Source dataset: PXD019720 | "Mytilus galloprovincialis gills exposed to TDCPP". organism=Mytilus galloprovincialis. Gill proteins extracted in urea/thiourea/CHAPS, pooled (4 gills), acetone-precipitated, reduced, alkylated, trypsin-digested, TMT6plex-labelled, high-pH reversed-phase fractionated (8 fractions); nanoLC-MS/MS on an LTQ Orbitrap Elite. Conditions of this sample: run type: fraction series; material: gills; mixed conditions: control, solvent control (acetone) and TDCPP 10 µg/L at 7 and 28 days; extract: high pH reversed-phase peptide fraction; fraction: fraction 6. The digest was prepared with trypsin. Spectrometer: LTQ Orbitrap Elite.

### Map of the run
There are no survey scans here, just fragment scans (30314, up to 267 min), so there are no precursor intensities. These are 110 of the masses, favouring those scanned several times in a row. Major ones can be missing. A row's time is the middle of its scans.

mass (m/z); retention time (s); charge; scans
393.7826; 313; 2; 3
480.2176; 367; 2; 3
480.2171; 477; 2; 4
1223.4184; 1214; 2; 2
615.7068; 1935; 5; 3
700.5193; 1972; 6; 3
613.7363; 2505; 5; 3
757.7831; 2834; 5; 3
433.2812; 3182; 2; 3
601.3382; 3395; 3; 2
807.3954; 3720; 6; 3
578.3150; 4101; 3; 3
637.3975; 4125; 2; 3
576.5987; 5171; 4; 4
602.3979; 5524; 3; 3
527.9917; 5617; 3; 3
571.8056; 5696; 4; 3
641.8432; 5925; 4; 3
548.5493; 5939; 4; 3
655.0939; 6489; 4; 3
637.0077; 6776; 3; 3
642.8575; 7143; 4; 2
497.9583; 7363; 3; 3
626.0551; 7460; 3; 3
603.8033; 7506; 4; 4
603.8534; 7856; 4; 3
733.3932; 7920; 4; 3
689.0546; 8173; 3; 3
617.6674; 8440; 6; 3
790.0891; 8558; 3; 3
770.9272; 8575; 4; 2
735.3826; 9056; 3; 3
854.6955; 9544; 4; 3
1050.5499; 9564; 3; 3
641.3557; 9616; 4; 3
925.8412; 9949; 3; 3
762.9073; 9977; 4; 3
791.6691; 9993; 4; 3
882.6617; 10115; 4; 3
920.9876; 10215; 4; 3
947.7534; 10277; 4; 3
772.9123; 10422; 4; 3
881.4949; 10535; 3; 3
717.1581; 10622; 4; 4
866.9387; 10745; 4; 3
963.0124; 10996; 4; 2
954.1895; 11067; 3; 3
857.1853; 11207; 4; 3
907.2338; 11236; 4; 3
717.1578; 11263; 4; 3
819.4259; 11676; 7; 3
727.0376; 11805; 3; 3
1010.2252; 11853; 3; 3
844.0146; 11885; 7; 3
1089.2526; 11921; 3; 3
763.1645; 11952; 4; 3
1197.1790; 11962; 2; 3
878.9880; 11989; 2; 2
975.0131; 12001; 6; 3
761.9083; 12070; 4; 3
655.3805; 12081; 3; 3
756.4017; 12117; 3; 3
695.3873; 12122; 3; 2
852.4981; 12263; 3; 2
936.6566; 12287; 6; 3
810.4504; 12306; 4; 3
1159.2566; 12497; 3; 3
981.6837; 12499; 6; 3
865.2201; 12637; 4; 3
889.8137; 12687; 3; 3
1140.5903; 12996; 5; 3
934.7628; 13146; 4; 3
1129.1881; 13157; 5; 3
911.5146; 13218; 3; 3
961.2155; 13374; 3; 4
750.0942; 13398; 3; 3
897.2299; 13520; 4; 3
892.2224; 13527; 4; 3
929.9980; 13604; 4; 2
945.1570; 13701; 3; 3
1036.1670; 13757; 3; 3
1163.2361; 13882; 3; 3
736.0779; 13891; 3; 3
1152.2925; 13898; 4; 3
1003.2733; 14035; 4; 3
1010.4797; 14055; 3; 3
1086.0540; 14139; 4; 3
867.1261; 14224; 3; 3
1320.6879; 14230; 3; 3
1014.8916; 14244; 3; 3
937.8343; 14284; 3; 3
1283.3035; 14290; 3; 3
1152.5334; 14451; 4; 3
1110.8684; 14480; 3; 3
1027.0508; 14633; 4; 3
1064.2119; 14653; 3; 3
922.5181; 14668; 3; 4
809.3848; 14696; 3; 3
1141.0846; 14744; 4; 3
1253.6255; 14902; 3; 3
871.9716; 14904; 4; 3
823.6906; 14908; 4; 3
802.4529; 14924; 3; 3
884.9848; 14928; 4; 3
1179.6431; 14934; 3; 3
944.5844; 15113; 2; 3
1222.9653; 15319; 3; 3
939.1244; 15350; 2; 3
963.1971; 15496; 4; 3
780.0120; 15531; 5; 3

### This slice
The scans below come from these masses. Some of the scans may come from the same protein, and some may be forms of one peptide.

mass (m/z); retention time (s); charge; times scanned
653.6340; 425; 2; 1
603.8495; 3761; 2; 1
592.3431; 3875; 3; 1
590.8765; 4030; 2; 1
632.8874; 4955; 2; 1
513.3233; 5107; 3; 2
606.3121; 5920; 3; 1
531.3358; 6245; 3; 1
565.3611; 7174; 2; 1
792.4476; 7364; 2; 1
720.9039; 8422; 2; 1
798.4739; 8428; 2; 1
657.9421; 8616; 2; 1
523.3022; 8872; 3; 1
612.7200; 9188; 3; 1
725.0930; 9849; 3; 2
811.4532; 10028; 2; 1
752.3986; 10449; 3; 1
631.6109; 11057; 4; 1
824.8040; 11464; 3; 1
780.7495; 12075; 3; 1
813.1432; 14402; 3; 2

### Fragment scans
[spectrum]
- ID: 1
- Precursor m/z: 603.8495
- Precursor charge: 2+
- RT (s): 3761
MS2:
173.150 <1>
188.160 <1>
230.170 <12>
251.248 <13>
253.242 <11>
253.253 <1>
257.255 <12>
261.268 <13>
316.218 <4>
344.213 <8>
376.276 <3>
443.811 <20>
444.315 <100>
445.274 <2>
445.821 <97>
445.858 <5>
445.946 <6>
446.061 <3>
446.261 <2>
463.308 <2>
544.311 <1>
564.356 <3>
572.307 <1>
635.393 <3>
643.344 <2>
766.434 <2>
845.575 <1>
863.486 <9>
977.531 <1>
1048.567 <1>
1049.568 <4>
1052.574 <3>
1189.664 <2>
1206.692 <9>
Candidate: [TMT6plex]-NPMATSK[TMT6plex], probability 90%
Matched peaks: 230.170 = whole tag, 316.218 = a1, 344.213 = b1, 376.276 = y1, 463.308 = y2, 544.311 = a3, 564.356 = y3, 572.307 = b3, 635.393 = y4, 643.344 = b4, 766.434 = y5, 863.486 = y6, 1206.692 = prec

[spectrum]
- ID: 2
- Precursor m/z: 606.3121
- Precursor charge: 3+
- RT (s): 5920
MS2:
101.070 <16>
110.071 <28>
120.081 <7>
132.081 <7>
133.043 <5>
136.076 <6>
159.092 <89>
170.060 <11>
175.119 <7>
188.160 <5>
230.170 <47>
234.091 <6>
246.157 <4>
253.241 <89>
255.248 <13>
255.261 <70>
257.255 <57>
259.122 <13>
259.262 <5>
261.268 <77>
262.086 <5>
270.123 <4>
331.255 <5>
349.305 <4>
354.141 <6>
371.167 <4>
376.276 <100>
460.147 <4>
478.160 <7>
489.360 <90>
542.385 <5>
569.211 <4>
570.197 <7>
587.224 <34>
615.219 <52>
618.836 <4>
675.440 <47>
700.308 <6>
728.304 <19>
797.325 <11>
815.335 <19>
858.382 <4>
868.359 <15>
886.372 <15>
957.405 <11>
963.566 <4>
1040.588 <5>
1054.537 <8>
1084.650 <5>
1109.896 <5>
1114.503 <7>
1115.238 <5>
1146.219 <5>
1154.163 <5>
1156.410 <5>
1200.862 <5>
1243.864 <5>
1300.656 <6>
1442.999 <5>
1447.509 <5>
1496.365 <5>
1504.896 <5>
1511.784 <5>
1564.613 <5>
Candidate: C[Carbamidomethyl]TTDHISAAGQWLK[TMT6plex], probability 99%
Matched peaks: 101.070 = immonium Q, 110.071 = immonium H, 133.043 = a1, 159.092 = immonium W, 230.170 = whole tag, 234.091 = a2, 262.086 = b2, 354.141 = int(TDH), 376.276 = y1, 460.147 = b4-H2O, 478.160 = b4, 489.360 = y2, 587.224 = a5, 615.219 = b5, 675.440 = y3, 700.308 = a6, 728.304 = b6, 797.325 = b7-H2O, 815.335 = b7, 858.382 = a8, 868.359 = b8-H2O, 886.372 = b8, 957.405 = b9

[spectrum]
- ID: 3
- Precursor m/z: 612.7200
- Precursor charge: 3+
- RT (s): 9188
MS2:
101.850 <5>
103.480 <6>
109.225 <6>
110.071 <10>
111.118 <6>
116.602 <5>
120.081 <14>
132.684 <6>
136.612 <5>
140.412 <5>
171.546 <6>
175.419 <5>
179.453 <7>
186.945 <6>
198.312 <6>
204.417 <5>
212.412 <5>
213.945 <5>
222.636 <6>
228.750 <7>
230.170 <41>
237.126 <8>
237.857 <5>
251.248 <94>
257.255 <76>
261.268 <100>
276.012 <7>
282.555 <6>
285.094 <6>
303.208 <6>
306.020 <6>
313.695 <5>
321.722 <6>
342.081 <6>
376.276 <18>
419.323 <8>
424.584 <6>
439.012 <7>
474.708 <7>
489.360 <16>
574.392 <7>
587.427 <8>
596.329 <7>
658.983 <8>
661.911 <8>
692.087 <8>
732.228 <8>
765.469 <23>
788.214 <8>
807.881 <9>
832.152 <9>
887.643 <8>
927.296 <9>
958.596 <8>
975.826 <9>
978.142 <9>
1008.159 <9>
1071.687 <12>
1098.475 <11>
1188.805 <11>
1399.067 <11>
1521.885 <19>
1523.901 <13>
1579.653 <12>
Candidate: [TMT6plex]-K[TMT6plex]IEELFEIK[TMT6plex], probability 90%
Matched peaks: 120.081 = immonium F, 230.170 = whole tag, 376.276 = y1, 489.360 = y2, 587.427 = b1, 765.469 = y4, 958.596 = b4, 1071.687 = b5

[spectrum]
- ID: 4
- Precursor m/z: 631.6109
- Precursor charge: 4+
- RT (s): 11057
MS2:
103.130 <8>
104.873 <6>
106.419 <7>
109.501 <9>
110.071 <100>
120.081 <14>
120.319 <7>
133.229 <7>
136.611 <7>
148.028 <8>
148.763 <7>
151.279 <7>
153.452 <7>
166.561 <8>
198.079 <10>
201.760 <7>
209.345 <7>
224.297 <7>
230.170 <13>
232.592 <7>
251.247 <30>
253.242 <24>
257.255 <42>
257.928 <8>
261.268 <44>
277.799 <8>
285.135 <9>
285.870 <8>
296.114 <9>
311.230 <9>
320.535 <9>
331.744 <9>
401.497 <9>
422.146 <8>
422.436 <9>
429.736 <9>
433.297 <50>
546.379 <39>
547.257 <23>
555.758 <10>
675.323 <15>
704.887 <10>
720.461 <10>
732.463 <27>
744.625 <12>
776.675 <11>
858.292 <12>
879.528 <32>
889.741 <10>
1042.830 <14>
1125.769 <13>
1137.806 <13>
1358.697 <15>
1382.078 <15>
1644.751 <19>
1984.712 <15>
Candidate: [TMT6plex]-DSDK[TMT6plex]LLYDVHFWIGK[TMT6plex], probability 90%
Matched peaks: 110.071 = immonium H, 120.081 = immonium F, 230.170 = whole tag, 433.297 = y2, 546.379 = y3, 547.257 = b3, 704.887 = b8²⁺, 732.463 = y4, 879.528 = y5

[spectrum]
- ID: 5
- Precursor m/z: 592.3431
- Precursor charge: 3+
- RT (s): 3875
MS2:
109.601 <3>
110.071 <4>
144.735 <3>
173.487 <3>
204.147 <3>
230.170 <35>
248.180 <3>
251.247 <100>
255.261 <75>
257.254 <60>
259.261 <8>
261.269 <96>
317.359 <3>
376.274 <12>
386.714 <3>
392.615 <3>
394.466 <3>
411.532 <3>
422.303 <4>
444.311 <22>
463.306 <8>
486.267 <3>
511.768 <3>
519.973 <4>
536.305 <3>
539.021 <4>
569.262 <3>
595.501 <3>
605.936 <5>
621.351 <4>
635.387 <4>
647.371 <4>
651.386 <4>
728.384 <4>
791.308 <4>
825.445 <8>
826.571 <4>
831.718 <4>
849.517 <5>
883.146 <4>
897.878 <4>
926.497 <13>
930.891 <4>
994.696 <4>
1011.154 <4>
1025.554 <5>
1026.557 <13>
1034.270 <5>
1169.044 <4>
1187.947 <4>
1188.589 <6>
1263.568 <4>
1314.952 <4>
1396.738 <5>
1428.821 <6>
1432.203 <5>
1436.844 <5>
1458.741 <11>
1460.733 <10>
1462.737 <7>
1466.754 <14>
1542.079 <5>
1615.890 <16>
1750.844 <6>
Candidate: [TMT6plex]-K[TMT6plex]FDTSSSTSK[TMT6plex], probability 90%
Matched peaks: 230.170 = whole tag, 376.274 = y1, 463.306 = y2, 651.386 = y4, 825.445 = y6, 849.517 = b3, 926.497 = y7, 1188.589 = y9

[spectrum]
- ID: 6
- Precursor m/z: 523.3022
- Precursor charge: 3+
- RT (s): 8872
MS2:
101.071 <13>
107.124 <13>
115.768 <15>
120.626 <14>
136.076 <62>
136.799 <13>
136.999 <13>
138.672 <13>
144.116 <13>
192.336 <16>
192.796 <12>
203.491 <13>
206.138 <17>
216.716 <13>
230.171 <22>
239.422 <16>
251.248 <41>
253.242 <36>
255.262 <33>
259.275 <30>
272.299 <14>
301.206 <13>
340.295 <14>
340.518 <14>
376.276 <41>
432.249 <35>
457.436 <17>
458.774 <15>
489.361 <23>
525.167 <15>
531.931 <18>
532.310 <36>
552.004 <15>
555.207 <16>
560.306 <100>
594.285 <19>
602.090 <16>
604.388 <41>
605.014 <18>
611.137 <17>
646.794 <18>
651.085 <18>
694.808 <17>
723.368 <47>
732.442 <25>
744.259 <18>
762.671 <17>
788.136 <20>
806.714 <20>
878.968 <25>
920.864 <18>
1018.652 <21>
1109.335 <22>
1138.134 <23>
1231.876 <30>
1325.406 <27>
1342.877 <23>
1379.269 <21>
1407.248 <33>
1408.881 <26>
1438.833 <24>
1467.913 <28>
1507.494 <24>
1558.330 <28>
Candidate: [TMT6plex]-AMQYLQDLK[TMT6plex], probability 99%
Matched peaks: 101.071 = immonium Q, 136.076 = immonium Y, 230.171 = whole tag, 301.206 = b1, 376.276 = y1, 432.249 = b2, 489.361 = y2, 532.310 = a3, 560.306 = b3, 604.388 = y3, 723.368 = b4, 732.442 = y4

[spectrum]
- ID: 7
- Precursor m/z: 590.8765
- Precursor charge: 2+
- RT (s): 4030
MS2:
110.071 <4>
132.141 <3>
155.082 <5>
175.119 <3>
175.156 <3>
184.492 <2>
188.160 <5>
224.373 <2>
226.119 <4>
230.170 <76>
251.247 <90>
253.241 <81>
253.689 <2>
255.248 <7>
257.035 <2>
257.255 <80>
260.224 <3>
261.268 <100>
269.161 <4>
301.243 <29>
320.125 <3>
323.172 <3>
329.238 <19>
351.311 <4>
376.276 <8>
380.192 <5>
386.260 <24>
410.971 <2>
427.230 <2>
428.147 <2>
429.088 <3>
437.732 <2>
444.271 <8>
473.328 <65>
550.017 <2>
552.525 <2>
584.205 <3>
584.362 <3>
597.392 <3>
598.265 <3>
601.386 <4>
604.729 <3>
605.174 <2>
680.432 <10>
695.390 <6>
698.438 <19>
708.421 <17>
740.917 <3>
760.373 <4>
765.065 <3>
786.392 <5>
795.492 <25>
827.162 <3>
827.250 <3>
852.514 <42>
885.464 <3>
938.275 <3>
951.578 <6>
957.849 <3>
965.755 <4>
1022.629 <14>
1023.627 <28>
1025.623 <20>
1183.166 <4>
Candidate: [TMT6plex]-VGPPQPK[TMT6plex], probability 99%
Matched peaks: 230.170 = whole tag, 301.243 = a1, 323.172 = int(PPQ), 329.238 = b1, 376.276 = y1, 380.192 = int(GPPQ), 386.260 = b2, 473.328 = y2, 584.362 = y3-NH3, 601.386 = y3, 680.432 = y4-H2O, 698.438 = y4, 708.421 = b5, 795.492 = y5, 852.514 = y6

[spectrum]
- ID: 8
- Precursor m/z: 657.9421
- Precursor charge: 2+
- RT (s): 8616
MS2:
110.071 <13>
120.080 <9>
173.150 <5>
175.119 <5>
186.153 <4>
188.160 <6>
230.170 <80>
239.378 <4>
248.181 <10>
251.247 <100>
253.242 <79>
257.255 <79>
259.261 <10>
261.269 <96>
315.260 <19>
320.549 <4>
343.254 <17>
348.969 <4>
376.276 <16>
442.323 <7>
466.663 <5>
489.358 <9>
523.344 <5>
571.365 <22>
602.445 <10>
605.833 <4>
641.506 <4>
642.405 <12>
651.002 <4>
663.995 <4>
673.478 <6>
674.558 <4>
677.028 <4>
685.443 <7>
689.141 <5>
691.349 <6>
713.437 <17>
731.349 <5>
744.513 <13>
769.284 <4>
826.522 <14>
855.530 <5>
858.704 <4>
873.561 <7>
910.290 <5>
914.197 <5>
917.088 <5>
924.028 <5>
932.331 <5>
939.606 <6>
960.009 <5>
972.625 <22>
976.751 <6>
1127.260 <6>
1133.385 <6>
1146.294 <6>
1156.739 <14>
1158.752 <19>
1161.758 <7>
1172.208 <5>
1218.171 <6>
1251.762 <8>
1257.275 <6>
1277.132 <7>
Candidate: [TMT6plex]-IVEAALLK[TMT6plex], probability 98%
Matched peaks: 230.170 = whole tag, 315.260 = a1, 343.254 = b1, 376.276 = y1, 442.323 = b2, 489.358 = y2, 571.365 = b3, 602.445 = y3, 642.405 = b4, 673.478 = y4, 685.443 = a5, 713.437 = b5, 744.513 = y5, 826.522 = b6, 873.561 = y6, 939.606 = b7, 972.625 = y7

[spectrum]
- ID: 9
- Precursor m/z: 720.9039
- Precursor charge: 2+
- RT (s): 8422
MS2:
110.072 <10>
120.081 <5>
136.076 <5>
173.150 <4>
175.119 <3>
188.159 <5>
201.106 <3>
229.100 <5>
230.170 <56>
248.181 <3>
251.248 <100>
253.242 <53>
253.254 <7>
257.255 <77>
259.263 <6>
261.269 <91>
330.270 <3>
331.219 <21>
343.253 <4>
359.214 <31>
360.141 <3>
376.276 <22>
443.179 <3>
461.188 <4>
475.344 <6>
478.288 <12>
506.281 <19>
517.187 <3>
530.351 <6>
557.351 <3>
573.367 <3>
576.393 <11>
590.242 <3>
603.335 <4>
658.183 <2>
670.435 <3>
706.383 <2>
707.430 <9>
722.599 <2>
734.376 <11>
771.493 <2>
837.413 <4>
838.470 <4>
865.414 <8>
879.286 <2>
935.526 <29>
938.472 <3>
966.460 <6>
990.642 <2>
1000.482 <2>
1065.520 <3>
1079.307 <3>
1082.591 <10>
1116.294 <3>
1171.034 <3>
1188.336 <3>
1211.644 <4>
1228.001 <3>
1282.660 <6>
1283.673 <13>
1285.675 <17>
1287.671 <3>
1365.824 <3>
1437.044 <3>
Candidate: [TMT6plex]-EFPMMTVK[TMT6plex], probability 99%
Matched peaks: 120.081 = immonium F, 230.170 = whole tag, 331.219 = a1, 359.214 = b1, 360.141 = int(PMM), 376.276 = y1, 461.188 = int(PMMT), 475.344 = y2, 478.288 = a2, 506.281 = b2, 576.393 = y3, 603.335 = b3, 706.383 = a4, 707.430 = y4, 734.376 = b4, 838.470 = y5, 865.414 = b5, 935.526 = y6, 938.472 = a6, 966.460 = b6, 1065.520 = b7, 1082.591 = y7

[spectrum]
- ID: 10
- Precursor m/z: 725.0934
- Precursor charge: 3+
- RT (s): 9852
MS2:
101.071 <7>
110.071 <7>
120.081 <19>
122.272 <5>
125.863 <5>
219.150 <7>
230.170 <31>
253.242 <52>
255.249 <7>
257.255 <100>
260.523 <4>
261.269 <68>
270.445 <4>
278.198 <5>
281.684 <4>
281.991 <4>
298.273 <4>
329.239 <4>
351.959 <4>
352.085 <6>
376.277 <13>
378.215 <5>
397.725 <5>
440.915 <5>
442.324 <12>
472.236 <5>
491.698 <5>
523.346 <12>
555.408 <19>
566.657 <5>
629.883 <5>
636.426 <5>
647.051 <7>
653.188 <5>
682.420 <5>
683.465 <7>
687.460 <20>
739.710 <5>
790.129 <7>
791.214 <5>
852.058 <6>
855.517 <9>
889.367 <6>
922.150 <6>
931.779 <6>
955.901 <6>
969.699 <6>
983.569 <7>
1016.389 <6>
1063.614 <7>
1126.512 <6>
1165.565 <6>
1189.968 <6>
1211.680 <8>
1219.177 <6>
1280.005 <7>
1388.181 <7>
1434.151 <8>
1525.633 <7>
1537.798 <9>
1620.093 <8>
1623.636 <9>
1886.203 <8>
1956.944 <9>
Candidate: [TMT6plex]-VILQGDQVEFQPTLK[TMT6plex], probability 99%
Matched peaks: 101.071 = immonium Q, 120.081 = immonium F, 230.170 = whole tag, 329.239 = b1, 376.277 = y1, 442.324 = b2, 555.408 = b3, 683.465 = b4, 687.460 = y4, 855.517 = b6, 983.569 = b7, 1211.680 = b9

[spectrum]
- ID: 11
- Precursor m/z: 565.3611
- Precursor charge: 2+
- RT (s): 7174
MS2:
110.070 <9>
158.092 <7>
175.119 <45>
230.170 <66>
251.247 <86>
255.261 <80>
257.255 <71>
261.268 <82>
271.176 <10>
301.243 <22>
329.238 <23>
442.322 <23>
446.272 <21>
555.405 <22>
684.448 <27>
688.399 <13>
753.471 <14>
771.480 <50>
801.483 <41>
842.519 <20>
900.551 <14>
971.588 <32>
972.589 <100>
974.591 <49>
Candidate: [TMT6plex]-VLLESAIR, probability 99%
Matched peaks: 158.092 = y1-NH3, 175.119 = y1, 230.170 = whole tag, 271.176 = y2-NH3, 301.243 = a1, 329.238 = b1, 442.322 = b2, 446.272 = y4, 555.405 = b3, 684.448 = b4, 688.399 = y6, 753.471 = b5-H2O, 771.480 = b5, 801.483 = y7, 842.519 = b6

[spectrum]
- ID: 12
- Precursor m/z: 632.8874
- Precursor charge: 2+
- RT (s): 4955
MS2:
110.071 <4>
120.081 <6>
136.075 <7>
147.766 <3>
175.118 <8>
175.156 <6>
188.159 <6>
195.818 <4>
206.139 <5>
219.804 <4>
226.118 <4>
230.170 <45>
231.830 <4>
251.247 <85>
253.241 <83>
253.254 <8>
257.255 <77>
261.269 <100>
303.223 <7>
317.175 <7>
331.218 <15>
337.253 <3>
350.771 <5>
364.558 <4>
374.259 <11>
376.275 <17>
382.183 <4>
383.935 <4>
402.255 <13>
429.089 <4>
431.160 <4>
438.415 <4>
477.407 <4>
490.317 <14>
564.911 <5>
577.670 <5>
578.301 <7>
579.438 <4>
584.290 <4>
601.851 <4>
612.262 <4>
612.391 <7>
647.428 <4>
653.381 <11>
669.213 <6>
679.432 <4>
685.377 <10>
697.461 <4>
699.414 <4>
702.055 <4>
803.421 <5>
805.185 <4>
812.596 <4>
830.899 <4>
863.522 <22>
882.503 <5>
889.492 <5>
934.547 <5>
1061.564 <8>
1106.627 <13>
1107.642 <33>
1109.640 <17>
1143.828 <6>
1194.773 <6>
Candidate: [TMT6plex]-TAPLYNK[TMT6plex], probability 90%
Matched peaks: 136.075 = immonium Y, 230.170 = whole tag, 303.223 = a1, 331.218 = b1, 374.259 = a2, 376.275 = y1, 402.255 = b2, 490.317 = y2, 612.391 = b4, 653.381 = y3, 863.522 = y5, 889.492 = b6, 934.547 = y6

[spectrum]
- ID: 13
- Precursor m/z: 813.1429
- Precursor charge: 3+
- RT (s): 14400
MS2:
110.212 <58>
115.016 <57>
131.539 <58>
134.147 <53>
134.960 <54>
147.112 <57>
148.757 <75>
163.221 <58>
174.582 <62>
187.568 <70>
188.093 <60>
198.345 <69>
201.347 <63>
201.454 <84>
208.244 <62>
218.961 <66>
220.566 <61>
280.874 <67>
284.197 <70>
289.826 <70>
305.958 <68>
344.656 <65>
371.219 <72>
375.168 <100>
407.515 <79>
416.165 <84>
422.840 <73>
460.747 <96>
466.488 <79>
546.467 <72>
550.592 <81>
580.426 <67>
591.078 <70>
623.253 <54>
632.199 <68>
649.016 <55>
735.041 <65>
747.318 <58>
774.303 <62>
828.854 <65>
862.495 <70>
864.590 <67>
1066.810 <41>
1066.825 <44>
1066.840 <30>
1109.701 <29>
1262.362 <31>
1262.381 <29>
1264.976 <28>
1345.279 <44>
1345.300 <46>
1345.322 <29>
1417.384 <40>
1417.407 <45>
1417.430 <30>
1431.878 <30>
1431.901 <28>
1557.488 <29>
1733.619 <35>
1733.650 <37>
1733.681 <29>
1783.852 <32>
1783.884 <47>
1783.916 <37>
Candidate: unknown

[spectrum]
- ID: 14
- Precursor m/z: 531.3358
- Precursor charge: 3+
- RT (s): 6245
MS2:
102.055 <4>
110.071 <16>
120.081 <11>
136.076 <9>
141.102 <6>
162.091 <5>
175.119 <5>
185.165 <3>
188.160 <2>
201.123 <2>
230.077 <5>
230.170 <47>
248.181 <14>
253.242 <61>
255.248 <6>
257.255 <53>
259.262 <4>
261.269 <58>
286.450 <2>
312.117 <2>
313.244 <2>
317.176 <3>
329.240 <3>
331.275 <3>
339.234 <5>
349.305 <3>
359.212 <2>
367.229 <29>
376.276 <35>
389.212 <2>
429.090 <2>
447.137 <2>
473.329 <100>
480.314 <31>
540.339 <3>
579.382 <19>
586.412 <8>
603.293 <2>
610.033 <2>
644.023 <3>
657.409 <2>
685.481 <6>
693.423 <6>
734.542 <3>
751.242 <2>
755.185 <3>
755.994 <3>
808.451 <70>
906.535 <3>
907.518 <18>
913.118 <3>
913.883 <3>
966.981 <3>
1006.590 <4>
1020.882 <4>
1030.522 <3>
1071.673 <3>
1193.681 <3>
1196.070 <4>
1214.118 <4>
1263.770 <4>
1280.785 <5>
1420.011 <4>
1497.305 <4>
Candidate: [TMT6plex]-HLVNDVVIPK[TMT6plex], probability 99%
Matched peaks: 110.071 = immonium H, 230.077 = int(ND), 230.170 = whole tag, 339.234 = a1, 367.229 = b1, 376.276 = y1, 473.329 = y2, 480.314 = b2, 579.382 = b3, 586.412 = y3, 685.481 = y4, 693.423 = b4, 808.451 = b5, 907.518 = b6, 1006.590 = b7

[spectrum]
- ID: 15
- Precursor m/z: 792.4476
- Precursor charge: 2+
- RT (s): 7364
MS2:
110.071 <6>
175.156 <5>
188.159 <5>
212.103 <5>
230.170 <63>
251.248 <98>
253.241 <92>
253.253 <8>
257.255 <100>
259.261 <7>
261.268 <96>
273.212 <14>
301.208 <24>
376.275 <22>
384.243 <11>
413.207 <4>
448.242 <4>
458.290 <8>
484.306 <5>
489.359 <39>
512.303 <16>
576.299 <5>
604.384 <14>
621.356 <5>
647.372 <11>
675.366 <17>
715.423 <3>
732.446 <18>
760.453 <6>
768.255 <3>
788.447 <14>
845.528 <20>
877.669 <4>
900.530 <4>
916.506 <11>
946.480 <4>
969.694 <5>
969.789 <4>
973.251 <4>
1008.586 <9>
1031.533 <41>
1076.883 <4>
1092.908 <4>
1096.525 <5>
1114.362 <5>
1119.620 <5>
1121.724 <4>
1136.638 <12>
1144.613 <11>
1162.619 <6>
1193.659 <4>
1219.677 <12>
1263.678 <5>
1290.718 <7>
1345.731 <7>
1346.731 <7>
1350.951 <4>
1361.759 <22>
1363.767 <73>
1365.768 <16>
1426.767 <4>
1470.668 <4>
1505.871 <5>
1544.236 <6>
Against scan 6, the neutral mass is about 16.00 Da heavier. Recurring here: scan 6's b1, y1, y2, y3 and y4. Shifted by that mass: that scan's b2 to 448.242, b3 to 576.299.
Candidate: [TMT6plex]-AM[Oxidation]QYLQDLK[TMT6plex], probability 99%
Matched peaks: 230.170 = whole tag, 273.212 = a1, 301.208 = b1, 376.275 = y1, 384.243 = b2-CH4SO, 448.242 = b2, 489.359 = y2, 512.303 = b3-CH4SO, 576.299 = b3, 604.384 = y3, 675.366 = b4-CH4SO, 715.423 = y4-NH3, 732.446 = y4, 788.447 = b5-CH4SO, 845.528 = y5, 916.506 = b6-CH4SO, 1008.586 = y6, 1031.533 = b7-CH4SO, 1119.620 = y7-NH3, 1136.638 = y7, 1144.613 = b8-CH4SO

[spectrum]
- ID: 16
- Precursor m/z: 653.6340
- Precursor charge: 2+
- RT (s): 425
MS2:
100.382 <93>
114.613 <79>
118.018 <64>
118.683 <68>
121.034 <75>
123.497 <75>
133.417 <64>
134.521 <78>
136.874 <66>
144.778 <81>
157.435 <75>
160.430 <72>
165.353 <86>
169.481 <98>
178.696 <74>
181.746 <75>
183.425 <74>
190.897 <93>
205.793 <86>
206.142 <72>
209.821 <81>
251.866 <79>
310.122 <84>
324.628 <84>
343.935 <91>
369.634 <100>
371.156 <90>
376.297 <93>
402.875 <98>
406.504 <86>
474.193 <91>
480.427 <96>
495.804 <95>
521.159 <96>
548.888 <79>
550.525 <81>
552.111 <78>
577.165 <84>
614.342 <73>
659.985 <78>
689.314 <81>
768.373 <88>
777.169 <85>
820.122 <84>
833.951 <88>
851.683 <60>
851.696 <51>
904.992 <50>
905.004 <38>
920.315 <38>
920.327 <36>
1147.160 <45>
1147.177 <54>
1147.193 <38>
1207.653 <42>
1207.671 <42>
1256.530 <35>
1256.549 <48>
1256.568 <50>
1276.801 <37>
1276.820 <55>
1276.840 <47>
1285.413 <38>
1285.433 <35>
Candidate: not identified

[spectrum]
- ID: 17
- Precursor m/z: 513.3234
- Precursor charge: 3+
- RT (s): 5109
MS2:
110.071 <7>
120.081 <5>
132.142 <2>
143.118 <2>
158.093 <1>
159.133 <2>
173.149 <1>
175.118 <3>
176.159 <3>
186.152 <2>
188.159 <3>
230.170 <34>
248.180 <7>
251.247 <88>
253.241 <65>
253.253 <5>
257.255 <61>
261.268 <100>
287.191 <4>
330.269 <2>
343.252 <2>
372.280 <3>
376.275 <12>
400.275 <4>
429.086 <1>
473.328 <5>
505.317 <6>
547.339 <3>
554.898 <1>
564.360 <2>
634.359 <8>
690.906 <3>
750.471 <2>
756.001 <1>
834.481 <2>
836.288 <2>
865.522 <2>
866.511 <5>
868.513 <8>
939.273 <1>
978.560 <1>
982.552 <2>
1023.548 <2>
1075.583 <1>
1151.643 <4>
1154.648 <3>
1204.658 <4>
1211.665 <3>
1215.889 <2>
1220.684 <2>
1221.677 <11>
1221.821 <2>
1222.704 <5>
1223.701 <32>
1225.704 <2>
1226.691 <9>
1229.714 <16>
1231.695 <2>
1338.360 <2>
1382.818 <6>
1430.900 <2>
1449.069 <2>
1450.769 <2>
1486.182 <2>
Candidate: [TMT6plex]-GIFK[TMT6plex]EEK[TMT6plex], probability 75%; none of these, probability 25%
Matched peaks: 120.081 = immonium F, 230.170 = whole tag, 287.191 = b1, 372.280 = a2, 376.275 = y1, 400.275 = b2, 505.317 = y2, 547.339 = b3, 634.359 = y3

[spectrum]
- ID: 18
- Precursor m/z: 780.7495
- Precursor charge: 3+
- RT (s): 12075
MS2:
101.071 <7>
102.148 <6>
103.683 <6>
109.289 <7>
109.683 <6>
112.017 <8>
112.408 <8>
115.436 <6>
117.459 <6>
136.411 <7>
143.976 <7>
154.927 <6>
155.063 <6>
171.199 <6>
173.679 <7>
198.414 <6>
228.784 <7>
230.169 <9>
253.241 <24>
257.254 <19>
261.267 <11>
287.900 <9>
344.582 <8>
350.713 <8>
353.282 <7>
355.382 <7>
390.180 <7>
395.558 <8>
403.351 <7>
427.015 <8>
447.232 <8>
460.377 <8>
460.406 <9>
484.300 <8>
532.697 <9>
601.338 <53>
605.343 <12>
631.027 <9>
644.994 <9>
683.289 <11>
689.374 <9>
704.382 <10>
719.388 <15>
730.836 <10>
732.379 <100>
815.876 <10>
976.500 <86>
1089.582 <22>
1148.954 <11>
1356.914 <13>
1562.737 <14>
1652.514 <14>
Candidate: [TMT6plex]-LEEMPFLQVASFNDNK[TMT6plex], probability 90%
Matched peaks: 101.071 = immonium Q, 230.169 = whole tag, 601.338 = b3, 605.343 = y3, 704.382 = a4, 719.388 = y4, 732.379 = b4, 976.500 = b6, 1089.582 = b7

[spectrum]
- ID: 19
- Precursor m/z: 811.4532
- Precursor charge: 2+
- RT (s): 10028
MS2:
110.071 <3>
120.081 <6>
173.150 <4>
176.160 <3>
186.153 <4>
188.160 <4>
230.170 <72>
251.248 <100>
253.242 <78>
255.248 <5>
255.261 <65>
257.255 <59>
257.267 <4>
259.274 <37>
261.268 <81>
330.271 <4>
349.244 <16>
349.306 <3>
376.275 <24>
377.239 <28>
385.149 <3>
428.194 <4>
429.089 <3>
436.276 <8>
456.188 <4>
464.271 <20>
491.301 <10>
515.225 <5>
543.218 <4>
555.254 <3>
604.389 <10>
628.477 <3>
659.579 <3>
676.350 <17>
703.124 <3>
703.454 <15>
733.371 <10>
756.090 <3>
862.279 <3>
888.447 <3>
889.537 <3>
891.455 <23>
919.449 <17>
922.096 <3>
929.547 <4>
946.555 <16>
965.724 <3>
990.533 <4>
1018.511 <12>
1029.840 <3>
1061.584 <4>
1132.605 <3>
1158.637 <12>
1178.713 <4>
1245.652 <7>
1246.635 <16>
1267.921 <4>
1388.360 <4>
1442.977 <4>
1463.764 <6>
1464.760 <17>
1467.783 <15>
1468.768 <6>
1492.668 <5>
Candidate: [TMT6plex]-FSPDGWVLDK[TMT6plex], probability 99%
Matched peaks: 120.081 = immonium F, 230.170 = whole tag, 349.244 = a1, 376.275 = y1, 377.239 = b1, 436.276 = a2, 456.188 = int(PDGW), 464.271 = b2, 491.301 = y2, 555.254 = int(PDGWV), 604.389 = y3, 676.350 = b4, 703.454 = y4, 733.371 = b5, 889.537 = y5, 891.455 = a6, 919.449 = b6, 946.555 = y6, 1018.511 = b7, 1061.584 = y7, 1158.637 = y8, 1246.635 = b9

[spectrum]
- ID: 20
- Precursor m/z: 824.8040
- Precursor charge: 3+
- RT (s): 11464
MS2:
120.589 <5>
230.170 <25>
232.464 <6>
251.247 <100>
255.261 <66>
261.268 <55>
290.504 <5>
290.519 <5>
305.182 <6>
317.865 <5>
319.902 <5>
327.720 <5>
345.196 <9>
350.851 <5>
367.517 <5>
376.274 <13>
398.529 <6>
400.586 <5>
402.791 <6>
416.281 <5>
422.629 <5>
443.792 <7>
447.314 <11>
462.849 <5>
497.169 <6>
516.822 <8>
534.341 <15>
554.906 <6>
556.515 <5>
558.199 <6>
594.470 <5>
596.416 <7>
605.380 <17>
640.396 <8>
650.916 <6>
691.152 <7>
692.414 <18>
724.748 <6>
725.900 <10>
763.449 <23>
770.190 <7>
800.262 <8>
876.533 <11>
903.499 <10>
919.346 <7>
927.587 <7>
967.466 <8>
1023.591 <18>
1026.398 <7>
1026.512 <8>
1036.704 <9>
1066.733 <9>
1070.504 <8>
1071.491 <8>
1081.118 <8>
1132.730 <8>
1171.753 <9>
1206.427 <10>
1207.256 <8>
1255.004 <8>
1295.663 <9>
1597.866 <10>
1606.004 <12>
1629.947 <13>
Candidate: [TMT6plex]-DINK[TMT6plex]EVYEFLASASAK[TMT6plex], probability 99%
Matched peaks: 230.170 = whole tag, 345.196 = b1, 376.274 = y1, 447.314 = y2, 534.341 = y3, 605.380 = y4, 692.414 = y5, 763.449 = y6, 876.533 = y7, 1023.591 = y8

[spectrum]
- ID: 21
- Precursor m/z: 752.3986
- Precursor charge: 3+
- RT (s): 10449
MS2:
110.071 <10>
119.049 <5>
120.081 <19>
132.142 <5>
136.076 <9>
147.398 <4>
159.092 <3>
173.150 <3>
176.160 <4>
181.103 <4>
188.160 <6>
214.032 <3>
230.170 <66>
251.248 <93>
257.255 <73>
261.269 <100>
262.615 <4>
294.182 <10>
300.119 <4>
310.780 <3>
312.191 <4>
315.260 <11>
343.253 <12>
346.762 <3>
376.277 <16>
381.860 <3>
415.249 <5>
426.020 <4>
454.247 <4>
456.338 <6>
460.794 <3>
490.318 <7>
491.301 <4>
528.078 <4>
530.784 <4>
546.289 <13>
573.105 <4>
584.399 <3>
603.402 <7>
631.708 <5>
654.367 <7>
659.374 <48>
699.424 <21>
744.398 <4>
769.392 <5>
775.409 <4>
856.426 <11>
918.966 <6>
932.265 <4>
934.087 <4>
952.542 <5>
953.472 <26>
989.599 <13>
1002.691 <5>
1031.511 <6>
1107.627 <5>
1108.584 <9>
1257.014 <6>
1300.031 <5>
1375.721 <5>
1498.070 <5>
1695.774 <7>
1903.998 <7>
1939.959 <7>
Candidate: [TMT6plex]-QGMLPLTFANPSDYDK[TMT6plex], probability 99%
Matched peaks: 120.081 = immonium F, 136.076 = immonium Y, 230.170 = whole tag, 294.182 = int(PLT-H2O), 300.119 = int(PSD), 312.191 = int(PLT), 376.277 = y1, 415.249 = b2, 491.301 = y2, 546.289 = b3, 654.367 = y3, 659.374 = b4, 769.392 = y4, 856.426 = y5, 952.542 = b7-H2O, 953.472 = y6

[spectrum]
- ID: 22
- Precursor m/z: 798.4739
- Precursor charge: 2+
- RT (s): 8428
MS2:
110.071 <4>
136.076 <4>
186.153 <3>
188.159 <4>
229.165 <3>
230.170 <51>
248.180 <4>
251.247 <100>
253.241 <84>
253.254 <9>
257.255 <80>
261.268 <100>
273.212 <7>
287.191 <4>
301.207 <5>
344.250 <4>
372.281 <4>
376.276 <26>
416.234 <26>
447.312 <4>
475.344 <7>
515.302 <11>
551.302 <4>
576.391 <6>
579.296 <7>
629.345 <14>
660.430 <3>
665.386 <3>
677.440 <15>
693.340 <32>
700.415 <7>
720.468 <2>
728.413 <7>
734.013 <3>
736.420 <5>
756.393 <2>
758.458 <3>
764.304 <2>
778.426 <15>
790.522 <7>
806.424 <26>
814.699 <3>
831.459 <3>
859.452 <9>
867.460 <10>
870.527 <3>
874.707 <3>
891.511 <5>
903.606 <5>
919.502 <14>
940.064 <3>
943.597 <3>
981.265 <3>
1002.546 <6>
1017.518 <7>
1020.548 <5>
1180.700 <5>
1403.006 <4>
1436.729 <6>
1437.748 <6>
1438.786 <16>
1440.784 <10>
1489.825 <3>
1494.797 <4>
Candidate: [TMT6plex]-ADYNLLTTVK[TMT6plex], probability 99%
Matched peaks: 136.076 = immonium Y, 230.170 = whole tag, 273.212 = a1, 301.207 = b1, 376.276 = y1, 416.234 = b2, 475.344 = y2, 551.302 = a3, 576.391 = y3, 579.296 = b3, 677.440 = y4, 693.340 = b4, 778.426 = a5, 790.522 = y5, 806.424 = b5, 891.511 = a6, 903.606 = y6, 919.502 = b6, 1002.546 = b7-H2O, 1020.548 = b7

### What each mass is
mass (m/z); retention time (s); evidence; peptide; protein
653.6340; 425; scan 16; unlabelled; -
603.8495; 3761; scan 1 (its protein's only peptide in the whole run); [TMT6plex]-NPMATSK[TMT6plex]; Small nuclear ribonucleoprotein Sm D2 (A0A8B6F648) (rests on one peptide)
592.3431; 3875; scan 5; [TMT6plex]-K[TMT6plex]FDTSSSTSK[TMT6plex]; Poly [ADP-ribose] polymerase (A0A8B6H758)
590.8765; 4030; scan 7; [TMT6plex]-VGPPQPK[TMT6plex]; Dynein heavy chain tail domain-containing protein (A0A8B6FLH4)
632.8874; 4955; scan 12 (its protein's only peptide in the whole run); [TMT6plex]-TAPLYNK[TMT6plex]; Mannosyl-oligosaccharide glucosidase (A0A8B6FVC7) (rests on one peptide)
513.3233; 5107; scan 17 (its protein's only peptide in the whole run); [TMT6plex]-GIFK[TMT6plex]EEK[TMT6plex] (uncertain); Heat shock 70 kDa protein 12A (A0A8B6GIP2), if the peptide is right (rests on one peptide)
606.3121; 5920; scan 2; C[Carbamidomethyl]TTDHISAAGQWLK[TMT6plex]; Aconitate hydratase, mitochondrial (A0A8B6CGZ3)
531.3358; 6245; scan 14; [TMT6plex]-HLVNDVVIPK[TMT6plex]; TIR domain-containing protein (A0A8B6DY63)
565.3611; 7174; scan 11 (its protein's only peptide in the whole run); [TMT6plex]-VLLESAIR; Aconitate hydratase (A0A8B6GTU2) (rests on one peptide)
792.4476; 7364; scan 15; [TMT6plex]-AM[Oxidation]QYLQDLK[TMT6plex]; Actin-modulator (A0A8B6E885)
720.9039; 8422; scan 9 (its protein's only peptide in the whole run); [TMT6plex]-EFPMMTVK[TMT6plex]; Uncharacterized protein (A0A8B6C6Z6) (rests on one peptide)
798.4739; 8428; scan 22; [TMT6plex]-ADYNLLTTVK[TMT6plex]; Leucine-rich repeat-containing protein 23 (A0A8B6G4D5)
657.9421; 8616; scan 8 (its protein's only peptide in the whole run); [TMT6plex]-IVEAALLK[TMT6plex]; SUN domain-containing protein 1/2 (A0A8B6HKT2) (rests on one peptide)
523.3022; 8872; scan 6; [TMT6plex]-AMQYLQDLK[TMT6plex]; Actin-modulator (A0A8B6E885)
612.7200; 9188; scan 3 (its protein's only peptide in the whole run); [TMT6plex]-K[TMT6plex]IEELFEIK[TMT6plex]; Intraflagellar transport protein 74 (A0A8B6GD36) (rests on one peptide)
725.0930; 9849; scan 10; [TMT6plex]-VILQGDQVEFQPTLK[TMT6plex]; Dynein heavy chain, axonemal (A0A8B6HBF9)
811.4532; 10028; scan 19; [TMT6plex]-FSPDGWVLDK[TMT6plex]; Dynein heavy chain, axonemal (A0A8B6HBF9)
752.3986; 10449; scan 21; [TMT6plex]-QGMLPLTFANPSDYDK[TMT6plex]; Aconitate hydratase, mitochondrial (A0A8B6CGZ3)
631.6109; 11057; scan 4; [TMT6plex]-DSDK[TMT6plex]LLYDVHFWIGK[TMT6plex]; Actin-modulator (A0A8B6E885)
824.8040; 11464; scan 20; [TMT6plex]-DINK[TMT6plex]EVYEFLASASAK[TMT6plex]; Aconitate hydratase, mitochondrial (A0A8B6CGZ3)
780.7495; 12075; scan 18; [TMT6plex]-LEEMPFLQVASFNDNK[TMT6plex]; Leucine-rich repeat-containing protein 23 (A0A8B6G4D5)
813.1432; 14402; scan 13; unlabelled; -

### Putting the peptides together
- Scans 2, 20 and 21: 3 peptides of Aconitate hydratase, mitochondrial (MGAL_10B008954, A0A8B6CGZ3). These scans cover residues 147-162, 594-607 and 704-719 of its 782 residues.
- Scans 4, 6 and 15: 2 peptides of Actin-modulator (MGAL_10B092197A, A0A8B6E885). These scans cover residues 85-99 and 220-228 of its 368 residues.
- Scans 10 and 19: 2 peptides of Dynein heavy chain, axonemal (MGAL_10B063052, A0A8B6HBF9). These scans cover residues 469-478 and 974-988 of its 2006 residues.
- Scans 18 and 22: 2 peptides of Leucine-rich repeat-containing protein 23 (MGAL_10B078469, A0A8B6G4D5). These scans cover residues 126-151 of its 354 residues.